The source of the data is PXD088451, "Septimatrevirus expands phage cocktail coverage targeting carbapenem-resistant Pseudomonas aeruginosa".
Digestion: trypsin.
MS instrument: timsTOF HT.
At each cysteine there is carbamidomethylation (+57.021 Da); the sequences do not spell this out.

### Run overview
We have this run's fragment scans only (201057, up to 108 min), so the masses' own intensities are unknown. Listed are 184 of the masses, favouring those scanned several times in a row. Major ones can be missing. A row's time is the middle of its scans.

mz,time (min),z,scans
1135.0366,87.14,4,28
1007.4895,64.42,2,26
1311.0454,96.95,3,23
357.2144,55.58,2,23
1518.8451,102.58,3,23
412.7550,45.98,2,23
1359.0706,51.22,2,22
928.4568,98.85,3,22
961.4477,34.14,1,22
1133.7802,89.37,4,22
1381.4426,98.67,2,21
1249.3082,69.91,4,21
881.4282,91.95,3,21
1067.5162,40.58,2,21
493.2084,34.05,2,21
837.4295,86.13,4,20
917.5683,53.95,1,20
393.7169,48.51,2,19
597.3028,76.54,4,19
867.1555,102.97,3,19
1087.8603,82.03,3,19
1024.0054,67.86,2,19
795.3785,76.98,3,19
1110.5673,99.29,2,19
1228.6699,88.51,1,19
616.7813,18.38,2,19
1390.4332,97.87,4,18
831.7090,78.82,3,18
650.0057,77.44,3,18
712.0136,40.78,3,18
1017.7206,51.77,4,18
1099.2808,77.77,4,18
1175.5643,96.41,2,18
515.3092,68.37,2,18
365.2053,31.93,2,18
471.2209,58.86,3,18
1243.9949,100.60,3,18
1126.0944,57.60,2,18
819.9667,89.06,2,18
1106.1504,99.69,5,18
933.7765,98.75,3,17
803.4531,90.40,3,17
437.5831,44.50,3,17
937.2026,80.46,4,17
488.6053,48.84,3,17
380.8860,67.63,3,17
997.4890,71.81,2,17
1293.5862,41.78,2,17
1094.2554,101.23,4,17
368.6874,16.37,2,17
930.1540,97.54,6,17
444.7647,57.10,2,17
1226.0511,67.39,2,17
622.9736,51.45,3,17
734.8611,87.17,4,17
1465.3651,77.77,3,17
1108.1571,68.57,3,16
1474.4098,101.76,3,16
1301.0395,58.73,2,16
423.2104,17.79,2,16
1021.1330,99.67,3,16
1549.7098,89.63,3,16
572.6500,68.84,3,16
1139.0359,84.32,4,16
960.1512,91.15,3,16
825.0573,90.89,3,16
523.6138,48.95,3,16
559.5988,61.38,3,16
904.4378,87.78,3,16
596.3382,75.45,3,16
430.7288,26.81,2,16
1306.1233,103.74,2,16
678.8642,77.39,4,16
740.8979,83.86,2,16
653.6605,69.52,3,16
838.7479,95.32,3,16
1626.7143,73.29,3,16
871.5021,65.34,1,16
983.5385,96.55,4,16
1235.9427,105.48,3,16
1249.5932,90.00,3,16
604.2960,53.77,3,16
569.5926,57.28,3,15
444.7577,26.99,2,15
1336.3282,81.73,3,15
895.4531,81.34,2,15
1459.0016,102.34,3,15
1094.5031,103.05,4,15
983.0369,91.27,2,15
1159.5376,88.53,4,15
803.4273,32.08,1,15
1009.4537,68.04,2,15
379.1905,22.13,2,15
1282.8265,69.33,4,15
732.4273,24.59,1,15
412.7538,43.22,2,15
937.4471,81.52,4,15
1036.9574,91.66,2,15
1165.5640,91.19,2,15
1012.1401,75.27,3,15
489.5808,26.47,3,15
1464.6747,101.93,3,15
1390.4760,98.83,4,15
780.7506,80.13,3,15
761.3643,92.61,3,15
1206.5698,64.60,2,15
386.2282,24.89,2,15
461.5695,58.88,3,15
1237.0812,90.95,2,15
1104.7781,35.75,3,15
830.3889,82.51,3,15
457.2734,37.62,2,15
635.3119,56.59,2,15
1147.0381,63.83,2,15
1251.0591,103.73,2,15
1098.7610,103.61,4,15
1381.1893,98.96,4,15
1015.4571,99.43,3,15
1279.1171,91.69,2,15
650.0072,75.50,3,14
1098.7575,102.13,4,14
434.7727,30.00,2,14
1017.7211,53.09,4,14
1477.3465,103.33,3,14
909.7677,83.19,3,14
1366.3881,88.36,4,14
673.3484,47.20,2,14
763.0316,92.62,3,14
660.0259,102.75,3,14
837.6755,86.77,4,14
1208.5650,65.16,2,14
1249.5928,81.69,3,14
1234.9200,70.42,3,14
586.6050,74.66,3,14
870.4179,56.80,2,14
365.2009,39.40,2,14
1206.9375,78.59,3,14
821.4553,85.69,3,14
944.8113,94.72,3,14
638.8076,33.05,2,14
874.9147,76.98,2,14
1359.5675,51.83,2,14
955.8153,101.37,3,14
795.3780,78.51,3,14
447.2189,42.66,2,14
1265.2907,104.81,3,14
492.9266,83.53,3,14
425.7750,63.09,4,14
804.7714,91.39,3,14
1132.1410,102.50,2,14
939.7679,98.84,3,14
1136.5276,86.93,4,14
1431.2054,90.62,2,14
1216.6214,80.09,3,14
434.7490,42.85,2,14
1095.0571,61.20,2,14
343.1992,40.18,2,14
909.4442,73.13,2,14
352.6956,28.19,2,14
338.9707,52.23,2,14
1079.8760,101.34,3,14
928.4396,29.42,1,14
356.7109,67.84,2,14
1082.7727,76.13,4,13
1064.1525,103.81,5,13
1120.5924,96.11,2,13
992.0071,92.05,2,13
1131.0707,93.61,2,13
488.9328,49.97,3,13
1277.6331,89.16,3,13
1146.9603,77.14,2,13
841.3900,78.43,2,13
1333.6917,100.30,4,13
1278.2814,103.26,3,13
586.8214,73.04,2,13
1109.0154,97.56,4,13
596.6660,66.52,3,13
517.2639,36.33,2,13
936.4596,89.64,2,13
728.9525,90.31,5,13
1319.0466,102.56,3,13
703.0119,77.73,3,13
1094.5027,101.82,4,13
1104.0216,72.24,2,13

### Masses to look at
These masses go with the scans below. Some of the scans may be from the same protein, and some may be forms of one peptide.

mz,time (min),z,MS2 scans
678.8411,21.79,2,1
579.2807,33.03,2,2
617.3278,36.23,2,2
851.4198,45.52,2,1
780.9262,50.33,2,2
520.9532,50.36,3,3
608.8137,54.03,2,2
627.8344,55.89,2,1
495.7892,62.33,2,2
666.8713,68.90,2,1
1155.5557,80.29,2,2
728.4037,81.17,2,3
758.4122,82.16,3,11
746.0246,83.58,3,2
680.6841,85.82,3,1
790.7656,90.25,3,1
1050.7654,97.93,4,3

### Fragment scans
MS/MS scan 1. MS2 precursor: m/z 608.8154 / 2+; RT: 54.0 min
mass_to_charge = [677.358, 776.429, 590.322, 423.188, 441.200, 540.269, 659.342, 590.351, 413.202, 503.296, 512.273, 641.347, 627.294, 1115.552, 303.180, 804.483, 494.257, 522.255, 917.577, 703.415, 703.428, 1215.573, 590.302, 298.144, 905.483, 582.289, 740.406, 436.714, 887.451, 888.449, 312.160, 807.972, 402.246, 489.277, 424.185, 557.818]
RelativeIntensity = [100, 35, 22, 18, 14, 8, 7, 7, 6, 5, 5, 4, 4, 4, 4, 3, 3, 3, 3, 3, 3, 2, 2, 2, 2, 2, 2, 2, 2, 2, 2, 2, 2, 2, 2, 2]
Peptide: (-17.03)-QLSEVSSTVQR
Estimated confidence: 99%
Assigned peaks:
- y2, 303.18
- b3, 312.16
- y3, 402.25
- b4-H2O, 423.19
- b4, 441.20
- y4, 503.30
- a5, 512.27
- b5-H2O, 522.26
- b5, 540.27
- y5, 590.32
- b6, 627.29
- y6-H2O, 659.34
- y6, 677.36
- y7, 776.43
- y8-H2O, 887.45
- y8-NH3, 888.45
- y8, 905.48

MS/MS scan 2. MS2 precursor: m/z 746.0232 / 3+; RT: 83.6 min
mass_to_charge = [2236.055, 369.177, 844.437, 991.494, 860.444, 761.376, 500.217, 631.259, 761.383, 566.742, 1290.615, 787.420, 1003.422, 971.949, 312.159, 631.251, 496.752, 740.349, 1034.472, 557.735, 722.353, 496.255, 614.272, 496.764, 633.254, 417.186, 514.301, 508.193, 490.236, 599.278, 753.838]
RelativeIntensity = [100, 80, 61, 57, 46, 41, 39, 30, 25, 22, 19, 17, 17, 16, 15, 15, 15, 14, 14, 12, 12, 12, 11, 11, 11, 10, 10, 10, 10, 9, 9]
Peptide: AVDMAHDYQTLFGGLAHDFK
Estimated confidence: 90%
Assigned peaks:
- b4, 417.19
- y9^2, 496.26
- y9^2 isotope, 496.75
- b10-H2O^2, 557.74
- b10^2, 566.74
- b11-H2O^2, 614.27
- p-NH3^3, 740.35
- b14^2, 753.84
- y7, 787.42
- y8, 844.44
- b18^2, 971.95
- y9, 991.49
- p, 2236.06

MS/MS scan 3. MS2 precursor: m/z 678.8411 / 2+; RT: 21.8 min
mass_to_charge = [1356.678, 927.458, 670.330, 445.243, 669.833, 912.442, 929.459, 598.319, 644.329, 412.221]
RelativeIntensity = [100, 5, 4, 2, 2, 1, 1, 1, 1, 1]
Peptide: KEATPADAGAPSGGK
Estimated confidence: 90%
Assigned peaks:
- b4-H2O, 412.22
- y5, 445.24
- b6, 598.32
- y8, 644.33
- p-H2O^2, 669.83
- p-NH3^2, 670.33
- b10, 912.44
- y11, 927.46
- p, 1356.68

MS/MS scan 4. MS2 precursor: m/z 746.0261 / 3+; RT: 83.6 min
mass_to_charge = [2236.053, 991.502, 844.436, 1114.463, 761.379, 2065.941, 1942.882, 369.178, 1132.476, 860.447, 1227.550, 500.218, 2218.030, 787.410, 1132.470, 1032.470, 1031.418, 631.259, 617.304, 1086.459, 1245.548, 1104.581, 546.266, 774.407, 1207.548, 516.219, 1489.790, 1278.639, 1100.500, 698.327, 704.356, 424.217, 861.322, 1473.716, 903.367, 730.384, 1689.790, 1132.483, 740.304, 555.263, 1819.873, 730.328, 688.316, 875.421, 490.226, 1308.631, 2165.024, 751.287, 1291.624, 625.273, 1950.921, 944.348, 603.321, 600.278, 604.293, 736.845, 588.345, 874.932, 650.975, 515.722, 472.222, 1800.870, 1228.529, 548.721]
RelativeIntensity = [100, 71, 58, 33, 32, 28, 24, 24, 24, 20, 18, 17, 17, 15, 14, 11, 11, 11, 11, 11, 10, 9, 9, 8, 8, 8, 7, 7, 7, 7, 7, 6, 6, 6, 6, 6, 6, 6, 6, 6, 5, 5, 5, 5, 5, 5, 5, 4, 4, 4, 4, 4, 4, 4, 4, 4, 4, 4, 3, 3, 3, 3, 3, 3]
Same precursor as scan 2 and at about the same time. Recurring here: scan 2's y7, y8 and y9.
Peptide: AVDMAHDYQTLFGGLAHDFK
Estimated confidence: 99%
Assigned peaks:
- b9^2, 516.22
- y4, 546.27
- y5-NH3, 600.28
- y11^2, 603.32
- y5, 617.30
- b6, 625.27
- y17^3, 650.98
- y6, 730.38
- b7, 740.30
- y7, 787.41
- y8, 844.44
- y15^2, 874.93
- b8, 903.37
- y9, 991.50
- b9, 1031.42
- y10, 1104.58
- b10-H2O, 1114.46
- b10, 1132.47
- b11-H2O, 1227.55
- b11-NH3, 1228.53
- b11, 1245.55
- y16, 1819.87
- b18, 1942.88
- y17, 1950.92
- y18, 2065.94
- y19, 2165.02
- p, 2236.05

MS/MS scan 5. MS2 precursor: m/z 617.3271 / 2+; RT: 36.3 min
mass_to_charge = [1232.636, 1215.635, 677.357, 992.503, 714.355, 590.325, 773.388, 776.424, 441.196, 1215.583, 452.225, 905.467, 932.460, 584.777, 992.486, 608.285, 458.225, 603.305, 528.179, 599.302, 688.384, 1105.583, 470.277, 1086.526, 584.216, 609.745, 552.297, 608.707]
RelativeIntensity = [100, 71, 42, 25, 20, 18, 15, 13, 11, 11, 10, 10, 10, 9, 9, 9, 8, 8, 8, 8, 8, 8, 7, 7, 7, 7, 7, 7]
Compared with scan 1, this peptide measures about 17.02 Da heavier. The peaks in common include that scan's y5, y6, y7 and y8. Shifted by that mass: scan 1's b4 to 458.23.
Peptide: QLSEVSSTVQR
Estimated confidence: 99%
Assigned peaks:
- b4-NH3, 441.20
- b4, 458.23
- y5, 590.33
- y6, 677.36
- y7, 776.42
- y8, 905.47
- y9, 992.50
- y10, 1105.58

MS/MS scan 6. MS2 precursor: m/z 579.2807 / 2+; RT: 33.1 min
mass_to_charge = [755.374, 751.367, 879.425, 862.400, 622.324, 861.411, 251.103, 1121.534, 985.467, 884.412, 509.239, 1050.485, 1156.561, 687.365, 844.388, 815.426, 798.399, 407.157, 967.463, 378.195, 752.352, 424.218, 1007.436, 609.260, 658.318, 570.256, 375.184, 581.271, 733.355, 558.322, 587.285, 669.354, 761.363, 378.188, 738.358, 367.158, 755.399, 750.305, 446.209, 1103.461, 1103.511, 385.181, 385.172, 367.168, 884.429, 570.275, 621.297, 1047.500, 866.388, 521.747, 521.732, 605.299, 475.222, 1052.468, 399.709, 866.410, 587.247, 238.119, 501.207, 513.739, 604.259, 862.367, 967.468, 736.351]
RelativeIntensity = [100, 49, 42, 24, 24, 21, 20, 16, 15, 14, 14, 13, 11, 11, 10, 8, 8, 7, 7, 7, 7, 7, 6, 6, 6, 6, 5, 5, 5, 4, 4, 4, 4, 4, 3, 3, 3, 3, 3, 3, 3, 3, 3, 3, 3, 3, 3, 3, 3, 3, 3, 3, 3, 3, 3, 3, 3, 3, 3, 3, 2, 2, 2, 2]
Peptide: ATTEPAYNYK
Estimated confidence: 99%
Assigned peaks:
- y6^2, 378.19
- b4-H2O, 385.17
- y3, 424.22
- y4-NH3, 570.26
- p-H2O^2, 570.28
- y4, 587.29
- y5, 658.32
- y6-NH3, 738.36
- y6, 755.37
- y7-H2O, 866.41
- y7, 884.41
- y8-H2O, 967.46
- y8, 985.47
Probably mixed in: DYQELM(+15.99)NTK, charge 2, m/z 579.26; its peaks: b3 407.16, y4 509.24, y5 622.32, y6 751.37, y7 879.43

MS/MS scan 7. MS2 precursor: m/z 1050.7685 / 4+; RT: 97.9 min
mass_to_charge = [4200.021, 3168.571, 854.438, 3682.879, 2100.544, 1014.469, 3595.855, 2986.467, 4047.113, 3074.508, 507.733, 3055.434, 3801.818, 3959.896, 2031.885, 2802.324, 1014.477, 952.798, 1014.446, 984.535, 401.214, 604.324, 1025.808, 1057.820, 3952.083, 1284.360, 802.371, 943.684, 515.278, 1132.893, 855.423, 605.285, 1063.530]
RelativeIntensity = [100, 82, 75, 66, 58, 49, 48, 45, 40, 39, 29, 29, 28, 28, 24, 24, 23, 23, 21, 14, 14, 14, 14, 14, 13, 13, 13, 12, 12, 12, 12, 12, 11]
Peptide: LQAFLDADDLHEEALDYVATHGYLTALSICPEQVPER
Estimated confidence: 60%
Assigned peaks:
- y3, 401.21
- y8^2, 507.73
- y7, 854.44
- y8, 1014.47
- b25, 2802.32
- b27, 2986.47
- b29-H2O, 3168.57
- p, 4200.02

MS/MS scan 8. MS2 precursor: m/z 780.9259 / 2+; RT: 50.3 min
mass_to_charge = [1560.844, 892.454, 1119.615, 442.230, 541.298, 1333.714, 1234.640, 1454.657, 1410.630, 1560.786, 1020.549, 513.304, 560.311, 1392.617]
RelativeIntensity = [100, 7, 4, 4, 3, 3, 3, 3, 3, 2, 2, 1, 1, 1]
Peptide: GAVVDVKPQYDITR
Estimated confidence: 90%
Assigned peaks:
- b5, 442.23
- a6, 513.30
- b6, 541.30
- y9^2, 560.31
- y7, 892.45
- y8, 1020.55
- y9, 1119.62
- y10, 1234.64
- y11, 1333.71
- p, 1560.84

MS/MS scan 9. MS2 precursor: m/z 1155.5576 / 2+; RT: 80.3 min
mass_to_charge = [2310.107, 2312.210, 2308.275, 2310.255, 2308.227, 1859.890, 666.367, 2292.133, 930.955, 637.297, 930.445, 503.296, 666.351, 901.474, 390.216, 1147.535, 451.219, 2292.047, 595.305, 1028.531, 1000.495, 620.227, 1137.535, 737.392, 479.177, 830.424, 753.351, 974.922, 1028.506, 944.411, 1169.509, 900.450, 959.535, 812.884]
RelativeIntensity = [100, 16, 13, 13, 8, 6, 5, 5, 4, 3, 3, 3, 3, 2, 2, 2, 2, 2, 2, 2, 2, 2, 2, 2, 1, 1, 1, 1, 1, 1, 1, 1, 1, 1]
Peptide: LSSYWGSSSDVIQYAYLSQR
Estimated confidence: 90%
Assigned peaks:
- y3, 390.22
- b4, 451.22
- y4, 503.30
- b5, 637.30
- y5, 666.35
- y6, 737.39
- y7, 900.45
- y16^2, 930.45
- y8, 1028.51
- b11, 1169.51
- y16, 1859.89
- p, 2310.11

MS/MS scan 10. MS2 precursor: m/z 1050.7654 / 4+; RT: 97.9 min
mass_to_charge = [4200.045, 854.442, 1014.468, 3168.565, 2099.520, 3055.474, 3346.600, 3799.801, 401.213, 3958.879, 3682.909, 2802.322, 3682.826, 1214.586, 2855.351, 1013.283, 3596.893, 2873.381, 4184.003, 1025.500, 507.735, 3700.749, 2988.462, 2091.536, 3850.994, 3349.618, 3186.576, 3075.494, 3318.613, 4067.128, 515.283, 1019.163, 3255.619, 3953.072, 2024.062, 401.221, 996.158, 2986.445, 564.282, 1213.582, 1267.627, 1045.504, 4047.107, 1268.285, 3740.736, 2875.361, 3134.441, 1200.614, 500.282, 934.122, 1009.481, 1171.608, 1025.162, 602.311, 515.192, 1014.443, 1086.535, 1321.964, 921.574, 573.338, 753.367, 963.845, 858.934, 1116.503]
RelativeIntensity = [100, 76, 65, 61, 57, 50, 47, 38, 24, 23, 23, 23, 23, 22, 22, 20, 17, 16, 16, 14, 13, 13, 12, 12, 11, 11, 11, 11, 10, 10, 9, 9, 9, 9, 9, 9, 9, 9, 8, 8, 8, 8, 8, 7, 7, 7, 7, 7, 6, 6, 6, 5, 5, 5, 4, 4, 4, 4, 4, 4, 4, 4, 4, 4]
Peptide: LQAFLDADDLHEEALDYVATHGYLTALSICPEQVPER
Estimated confidence: 90%
Assigned peaks:
- y3, 401.21
- y4, 500.28
- y8^2, 507.74
- CPEQ internal, 515.19
- y9^2, 564.28
- b5, 573.34
- y7, 854.44
- b27^3, 996.16
- y8, 1014.47
- b28^3, 1025.16
- b28^3 isotope, 1025.50
- y10, 1214.59
- b25, 2802.32
- b26-H2O, 2855.35
- b26, 2873.38
- b27, 2986.45
- b28-H2O, 3055.47
- b29-H2O, 3168.57
- b29, 3186.58
- a30, 3318.61
- b30, 3346.60
- b33, 3700.75
- y33, 3740.74
- b34, 3799.80
- y35, 3958.88
- p, 4200.05

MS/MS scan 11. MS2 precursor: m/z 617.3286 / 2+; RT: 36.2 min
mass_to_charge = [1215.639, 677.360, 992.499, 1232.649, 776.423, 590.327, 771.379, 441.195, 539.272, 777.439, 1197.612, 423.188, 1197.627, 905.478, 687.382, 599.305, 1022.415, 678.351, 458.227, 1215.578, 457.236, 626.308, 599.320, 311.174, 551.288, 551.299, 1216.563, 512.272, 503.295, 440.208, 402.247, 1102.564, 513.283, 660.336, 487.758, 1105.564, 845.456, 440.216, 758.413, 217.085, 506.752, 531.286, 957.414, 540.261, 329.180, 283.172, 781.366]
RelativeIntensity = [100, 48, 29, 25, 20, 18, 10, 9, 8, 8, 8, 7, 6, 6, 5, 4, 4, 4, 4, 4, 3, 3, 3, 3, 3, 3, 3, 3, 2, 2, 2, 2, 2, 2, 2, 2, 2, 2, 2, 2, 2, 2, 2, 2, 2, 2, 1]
The same precursor as scan 5 and at about the same time. Recurring here: scan 5's b4, y5, y6, y7, y8, y9 and y10.
Peptide: QLSEVSSTVQR
Estimated confidence: 99%
Assigned peaks:
- b3-H2O, 311.17
- b3, 329.18
- y3, 402.25
- b4-H2O, 440.22
- b4-NH3, 441.20
- b4, 458.23
- y9-H2O^2, 487.76
- y4, 503.30
- b5-H2O, 539.27
- b5-NH3, 540.26
- y5, 590.33
- b6-H2O, 626.31
- y6-NH3, 660.34
- y6, 677.36
- y7-H2O, 758.41
- y7, 776.42
- y8, 905.48
- y9, 992.50
- y10, 1105.56

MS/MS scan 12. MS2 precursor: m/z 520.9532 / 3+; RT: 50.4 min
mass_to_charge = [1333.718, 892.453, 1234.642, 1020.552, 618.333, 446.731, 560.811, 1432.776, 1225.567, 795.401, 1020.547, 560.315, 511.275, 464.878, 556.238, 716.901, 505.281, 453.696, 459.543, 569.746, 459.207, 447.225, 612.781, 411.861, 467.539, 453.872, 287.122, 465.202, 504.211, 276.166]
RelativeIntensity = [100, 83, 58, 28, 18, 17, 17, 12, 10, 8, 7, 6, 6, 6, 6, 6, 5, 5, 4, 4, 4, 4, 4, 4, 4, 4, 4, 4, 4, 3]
The same neutral mass as scan 8, at another charge and at about the same time. Recurring here: that scan's y7, y8, y9^2, y10 and y11.
Peptide: GAVVDVKPQYDITR
Estimated confidence: 99%
Assigned peaks:
- y2, 276.17
- y7^2, 446.73
- PQYD internal, 504.21
- y9^2, 560.32
- y12^2, 716.90
- y6, 795.40
- y7, 892.45
- y8, 1020.55
- y10, 1234.64
- y11, 1333.72
- y12, 1432.78

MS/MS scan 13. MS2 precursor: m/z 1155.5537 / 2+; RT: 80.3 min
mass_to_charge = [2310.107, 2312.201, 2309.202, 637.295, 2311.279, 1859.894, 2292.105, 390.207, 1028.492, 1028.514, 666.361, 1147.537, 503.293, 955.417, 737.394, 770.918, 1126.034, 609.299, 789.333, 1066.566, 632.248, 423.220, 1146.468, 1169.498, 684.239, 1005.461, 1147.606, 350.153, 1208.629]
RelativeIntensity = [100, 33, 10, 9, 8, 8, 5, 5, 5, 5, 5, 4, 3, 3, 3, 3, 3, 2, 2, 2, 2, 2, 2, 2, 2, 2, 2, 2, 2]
The same precursor as scan 9 and at about the same time. Recurring here: that scan's b5, b11, y3, y4, y5, y6, y8 and y16.
Peptide: LSSYWGSSSDVIQYAYLSQR
Estimated confidence: 90%
Assigned peaks:
- y3, 390.21
- y4, 503.29
- a5, 609.30
- b5, 637.30
- y5, 666.36
- y6, 737.39
- b9, 955.42
- y8, 1028.51
- b11, 1169.50
- y16, 1859.89
- p, 2310.11

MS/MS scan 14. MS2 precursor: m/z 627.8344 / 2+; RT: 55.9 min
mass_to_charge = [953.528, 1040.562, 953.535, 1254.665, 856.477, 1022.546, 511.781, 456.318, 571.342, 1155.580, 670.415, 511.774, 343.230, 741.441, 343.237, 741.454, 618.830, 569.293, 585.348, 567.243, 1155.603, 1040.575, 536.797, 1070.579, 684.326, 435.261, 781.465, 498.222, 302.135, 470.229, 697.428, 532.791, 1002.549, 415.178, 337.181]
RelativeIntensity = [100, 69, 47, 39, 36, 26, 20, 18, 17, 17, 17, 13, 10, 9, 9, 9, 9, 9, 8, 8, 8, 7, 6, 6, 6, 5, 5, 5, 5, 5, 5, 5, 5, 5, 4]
Peptide: VDSPDAVDLPVK
Estimated confidence: 99%
Assigned peaks:
- b3, 302.14
- y3, 343.24
- y4, 456.32
- PDAVD internal, 498.22
- y10-H2O^2, 511.78
- b6-H2O, 567.24
- y11-H2O^2, 569.29
- y5, 571.34
- p-H2O^2, 618.83
- y6, 670.42
- b7, 684.33
- y7, 741.45
- y8, 856.48
- y9, 953.53
- y10-H2O, 1022.55
- y10, 1040.56
- y11, 1155.58
- p, 1254.67

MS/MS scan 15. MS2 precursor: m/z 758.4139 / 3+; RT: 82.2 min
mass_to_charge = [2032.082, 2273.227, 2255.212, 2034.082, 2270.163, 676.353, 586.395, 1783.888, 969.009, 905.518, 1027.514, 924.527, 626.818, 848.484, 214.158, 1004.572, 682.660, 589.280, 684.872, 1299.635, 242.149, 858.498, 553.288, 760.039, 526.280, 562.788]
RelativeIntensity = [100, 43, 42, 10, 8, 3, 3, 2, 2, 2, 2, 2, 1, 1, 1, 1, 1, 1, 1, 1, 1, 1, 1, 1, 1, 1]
Peptide: QIPSGSMKPTLEVGDFILVNK
Estimated confidence: 90%
Assigned peaks:
- a2, 214.16
- b2, 242.15
- y5, 586.40
- b12-NH3^2, 626.82
- b13-NH3^2, 676.35
- b13^2, 684.87
- y7, 848.48
- y8, 905.52
- y9, 1004.57
- b10, 1027.51
- b17-NH3, 1783.89
- y19, 2032.08
- p, 2273.23

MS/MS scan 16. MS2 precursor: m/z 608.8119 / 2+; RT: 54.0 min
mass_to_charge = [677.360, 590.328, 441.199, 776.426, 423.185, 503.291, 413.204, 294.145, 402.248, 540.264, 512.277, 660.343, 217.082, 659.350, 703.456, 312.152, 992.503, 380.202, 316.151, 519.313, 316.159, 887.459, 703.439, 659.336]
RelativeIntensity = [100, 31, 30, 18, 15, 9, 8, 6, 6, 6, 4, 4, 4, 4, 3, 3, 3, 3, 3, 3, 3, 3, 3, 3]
Same precursor as scan 1 and at about the same time. The peaks in common include that scan's b3, b4, b5, y3, y4, y5, y6 and y7.
Peptide: (-17.03)-QLSEVSSTVQR
Estimated confidence: 99%
Assigned peaks:
- SE internal, 217.08
- b3-H2O, 294.15
- b3, 312.15
- SEV internal, 316.15
- y7-NH3^2, 380.20
- y3, 402.25
- a4, 413.20
- b4-H2O, 423.19
- b4, 441.20
- y4, 503.29
- b5, 540.26
- y5, 590.33
- y6-H2O, 659.35
- y6, 677.36
- y7, 776.43
- y8-H2O, 887.46
- y9, 992.50

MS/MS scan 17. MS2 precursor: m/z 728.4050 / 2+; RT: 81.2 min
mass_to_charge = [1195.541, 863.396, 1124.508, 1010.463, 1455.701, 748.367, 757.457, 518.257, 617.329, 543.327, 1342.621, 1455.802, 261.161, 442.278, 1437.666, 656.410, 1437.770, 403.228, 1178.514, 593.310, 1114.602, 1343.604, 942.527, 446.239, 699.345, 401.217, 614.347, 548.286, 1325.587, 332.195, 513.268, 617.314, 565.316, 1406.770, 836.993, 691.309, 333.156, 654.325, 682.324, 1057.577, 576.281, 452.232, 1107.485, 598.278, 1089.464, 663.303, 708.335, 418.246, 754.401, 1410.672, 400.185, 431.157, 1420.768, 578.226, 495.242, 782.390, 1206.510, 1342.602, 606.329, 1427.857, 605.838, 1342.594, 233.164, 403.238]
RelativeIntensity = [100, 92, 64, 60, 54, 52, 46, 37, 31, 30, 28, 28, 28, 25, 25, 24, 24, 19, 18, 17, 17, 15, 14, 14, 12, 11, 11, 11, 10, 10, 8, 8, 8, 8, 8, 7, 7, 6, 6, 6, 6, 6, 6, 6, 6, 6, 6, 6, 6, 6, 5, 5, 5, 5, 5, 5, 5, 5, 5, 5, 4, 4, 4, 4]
Peptide: IDIGNWTITPGIR
Estimated confidence: 99%
Assigned peaks:
- y4, 442.28
- b5, 513.27
- y5, 543.33
- y11-NH3^2, 605.84
- y11^2, 614.35
- y6, 656.41
- b6-NH3, 682.32
- b6, 699.35
- y7, 757.46
- b7-H2O, 782.39
- y9, 1057.58
- y10, 1114.60
- p, 1455.80

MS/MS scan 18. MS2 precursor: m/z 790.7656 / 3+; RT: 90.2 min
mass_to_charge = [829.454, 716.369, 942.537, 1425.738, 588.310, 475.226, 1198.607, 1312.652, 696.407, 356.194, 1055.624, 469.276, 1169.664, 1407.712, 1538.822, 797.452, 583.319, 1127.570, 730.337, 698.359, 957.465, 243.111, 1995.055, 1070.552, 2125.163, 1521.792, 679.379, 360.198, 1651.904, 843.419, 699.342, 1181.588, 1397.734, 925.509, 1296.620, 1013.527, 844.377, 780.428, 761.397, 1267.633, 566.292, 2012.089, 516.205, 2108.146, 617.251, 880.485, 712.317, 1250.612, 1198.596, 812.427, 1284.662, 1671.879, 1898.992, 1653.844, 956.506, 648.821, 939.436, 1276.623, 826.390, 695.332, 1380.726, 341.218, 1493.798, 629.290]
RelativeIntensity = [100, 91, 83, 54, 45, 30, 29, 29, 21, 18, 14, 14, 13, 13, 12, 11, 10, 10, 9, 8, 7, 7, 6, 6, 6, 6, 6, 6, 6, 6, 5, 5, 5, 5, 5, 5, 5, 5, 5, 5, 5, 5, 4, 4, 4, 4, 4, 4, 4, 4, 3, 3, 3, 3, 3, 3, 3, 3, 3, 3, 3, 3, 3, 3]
Peptide: unidentified
Part of the spectrum fits: NQILNLTTDNANILLQIDNAR, charge 3, m/z 789.76; its peaks: b2 243.11, b3 356.19, y3 360.20, b4 469.28, y4 475.23, b5 583.32, y5 588.31, b6 696.41, y6 716.37, b7 797.45, y7 829.45, y8 942.54, b9 1013.53, y9 1055.62, b10 1127.57, y10 1169.66, b11 1198.61, b12 1312.65, b13 1425.74, b14 1538.82, b15 1651.90, y17 1898.99, y18 2012.09, y19 2125.16

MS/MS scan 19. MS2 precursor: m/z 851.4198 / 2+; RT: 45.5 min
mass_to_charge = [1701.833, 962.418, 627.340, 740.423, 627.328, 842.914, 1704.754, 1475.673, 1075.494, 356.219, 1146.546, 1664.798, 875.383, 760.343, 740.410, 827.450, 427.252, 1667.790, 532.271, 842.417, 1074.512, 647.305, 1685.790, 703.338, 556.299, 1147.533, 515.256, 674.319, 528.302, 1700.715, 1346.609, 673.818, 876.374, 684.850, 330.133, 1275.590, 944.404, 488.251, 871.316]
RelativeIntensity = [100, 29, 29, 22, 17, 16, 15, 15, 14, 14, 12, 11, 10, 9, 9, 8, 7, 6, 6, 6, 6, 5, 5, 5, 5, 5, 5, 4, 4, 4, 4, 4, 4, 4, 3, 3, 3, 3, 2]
Peptide: LIEAEALSNNDQQEK
Estimated confidence: 99%
Assigned peaks:
- EAE internal, 330.13
- b3, 356.22
- b4, 427.25
- y4-NH3, 515.26
- a5, 528.30
- y4, 532.27
- b5, 556.30
- b6, 627.34
- y5, 647.31
- y12^2, 673.82
- y12^2 isotope, 674.32
- b7, 740.42
- b8, 827.45
- p-H2O^2, 842.42
- p-NH3^2, 842.91
- y7, 875.38
- y8-H2O, 944.40
- y8, 962.42
- y9, 1075.49
- y10, 1146.55
- y11, 1275.59
- y12, 1346.61
- y13, 1475.67
- p, 1701.83

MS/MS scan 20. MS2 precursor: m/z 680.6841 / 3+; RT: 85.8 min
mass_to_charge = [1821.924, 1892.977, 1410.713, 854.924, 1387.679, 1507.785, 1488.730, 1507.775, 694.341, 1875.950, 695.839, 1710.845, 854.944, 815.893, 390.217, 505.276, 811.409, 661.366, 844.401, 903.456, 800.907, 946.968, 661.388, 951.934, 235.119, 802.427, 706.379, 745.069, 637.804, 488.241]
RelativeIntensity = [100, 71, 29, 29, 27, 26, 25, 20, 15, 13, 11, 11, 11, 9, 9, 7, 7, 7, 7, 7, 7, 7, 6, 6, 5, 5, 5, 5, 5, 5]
Peptide: FALSNPHPEISWSALWGK
Estimated confidence: 90%
Assigned peaks:
- PH internal, 235.12
- y3, 390.22
- b9-H2O^2, 488.24
- y6, 661.37
- y14^2, 811.41
- y15^2, 854.92
- y12, 1410.71
- y13, 1507.78
- y16, 1821.92
- y17, 1892.98

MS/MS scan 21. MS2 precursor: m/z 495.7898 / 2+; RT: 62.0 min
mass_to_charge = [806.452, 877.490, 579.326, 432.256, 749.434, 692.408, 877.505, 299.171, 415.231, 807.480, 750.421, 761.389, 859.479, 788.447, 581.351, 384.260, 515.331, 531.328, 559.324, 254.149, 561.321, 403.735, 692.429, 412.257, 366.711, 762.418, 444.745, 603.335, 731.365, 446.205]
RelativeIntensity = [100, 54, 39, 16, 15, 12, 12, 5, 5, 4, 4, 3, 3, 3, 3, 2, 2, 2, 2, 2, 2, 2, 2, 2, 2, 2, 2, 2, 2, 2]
Peptide: LAGGLFGTVR
Estimated confidence: 99%
Assigned peaks:
- b4, 299.17
- y7-NH3^2, 366.71
- a5, 384.26
- y8^2, 403.74
- b5, 412.26
- y4-NH3, 415.23
- y4, 432.26
- a6, 531.33
- b6, 559.32
- y5-H2O, 561.32
- y5, 579.33
- y6, 692.41
- y7, 749.43
- y8-H2O, 788.45
- y8, 806.45
- y9-H2O, 859.48
- y9, 877.49

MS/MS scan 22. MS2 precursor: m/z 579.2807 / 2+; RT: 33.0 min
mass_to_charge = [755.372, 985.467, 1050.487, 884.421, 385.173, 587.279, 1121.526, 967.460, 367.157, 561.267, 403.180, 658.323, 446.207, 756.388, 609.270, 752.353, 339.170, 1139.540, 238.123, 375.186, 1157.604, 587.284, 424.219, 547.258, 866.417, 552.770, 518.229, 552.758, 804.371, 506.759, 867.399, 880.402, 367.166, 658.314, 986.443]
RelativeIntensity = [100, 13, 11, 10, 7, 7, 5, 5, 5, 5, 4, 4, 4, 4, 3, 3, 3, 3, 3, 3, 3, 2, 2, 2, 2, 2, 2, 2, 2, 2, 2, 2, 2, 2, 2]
The same precursor as scan 6 and at about the same time. Recurring here: scan 6's y3, y4, y5, y6, y7 and y8.
Peptide: ATTEPAYNYK
Estimated confidence: 99%
Assigned peaks:
- a4, 375.19
- b4-H2O, 385.17
- b4, 403.18
- y3, 424.22
- PAYN internal, 446.21
- y4, 587.28
- PAYNY internal, 609.27
- y5, 658.32
- y6, 755.37
- y7-H2O, 866.42
- y7-NH3, 867.40
- y7, 884.42
- y8-H2O, 967.46
- y8, 985.47

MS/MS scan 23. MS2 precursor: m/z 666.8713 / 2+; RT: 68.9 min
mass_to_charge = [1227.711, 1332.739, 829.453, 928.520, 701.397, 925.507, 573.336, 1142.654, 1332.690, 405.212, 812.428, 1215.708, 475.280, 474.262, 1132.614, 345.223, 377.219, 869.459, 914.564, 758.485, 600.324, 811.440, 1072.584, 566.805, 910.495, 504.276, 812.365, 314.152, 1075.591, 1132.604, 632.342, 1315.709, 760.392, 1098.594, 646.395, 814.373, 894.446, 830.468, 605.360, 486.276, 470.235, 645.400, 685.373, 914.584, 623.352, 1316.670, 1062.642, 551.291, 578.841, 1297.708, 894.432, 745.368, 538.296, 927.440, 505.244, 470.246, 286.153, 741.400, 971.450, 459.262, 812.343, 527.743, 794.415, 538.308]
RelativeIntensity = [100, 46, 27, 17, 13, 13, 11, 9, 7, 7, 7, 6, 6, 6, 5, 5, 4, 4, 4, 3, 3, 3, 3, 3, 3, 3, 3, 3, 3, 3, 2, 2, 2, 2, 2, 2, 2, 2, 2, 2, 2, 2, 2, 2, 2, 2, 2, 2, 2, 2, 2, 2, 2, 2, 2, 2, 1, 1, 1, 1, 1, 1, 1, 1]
Peptide: SLGFVQQVELGR
Estimated confidence: 99%
Assigned peaks:
- y3, 345.22
- a4, 377.22
- b4, 405.21
- y4, 474.26
- b5-H2O, 486.28
- b5, 504.28
- y9^2, 538.30
- y10^2, 566.81
- y5, 573.34
- y11^2, 623.35
- b6, 632.34
- y6, 701.40
- b7, 760.39
- y7-H2O, 811.44
- y7-NH3, 812.43
- y7, 829.45
- y8-H2O, 910.50
- y8, 928.52
- y9, 1075.59
- y10, 1132.61

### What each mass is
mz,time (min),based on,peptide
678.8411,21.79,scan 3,KEATPADAGAPSGGK
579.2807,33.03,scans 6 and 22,ATTEPAYNYK
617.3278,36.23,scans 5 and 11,QLSEVSSTVQR
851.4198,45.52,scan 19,LIEAEALSNNDQQEK
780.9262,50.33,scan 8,GAVVDVKPQYDITR
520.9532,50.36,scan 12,GAVVDVKPQYDITR
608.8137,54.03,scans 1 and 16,(-17.03)-QLSEVSSTVQR
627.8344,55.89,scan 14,VDSPDAVDLPVK
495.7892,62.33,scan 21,LAGGLFGTVR
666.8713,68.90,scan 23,SLGFVQQVELGR
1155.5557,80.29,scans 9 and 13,LSSYWGSSSDVIQYAYLSQR
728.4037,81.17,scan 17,IDIGNWTITPGIR
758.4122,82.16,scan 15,QIPSGSMKPTLEVGDFILVNK
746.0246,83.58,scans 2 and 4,AVDMAHDYQTLFGGLAHDFK
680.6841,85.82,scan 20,FALSNPHPEISWSALWGK
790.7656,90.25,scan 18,unlabelled
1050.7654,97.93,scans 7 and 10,LQAFLDADDLHEEALDYVATHGYLTALSICPEQVPER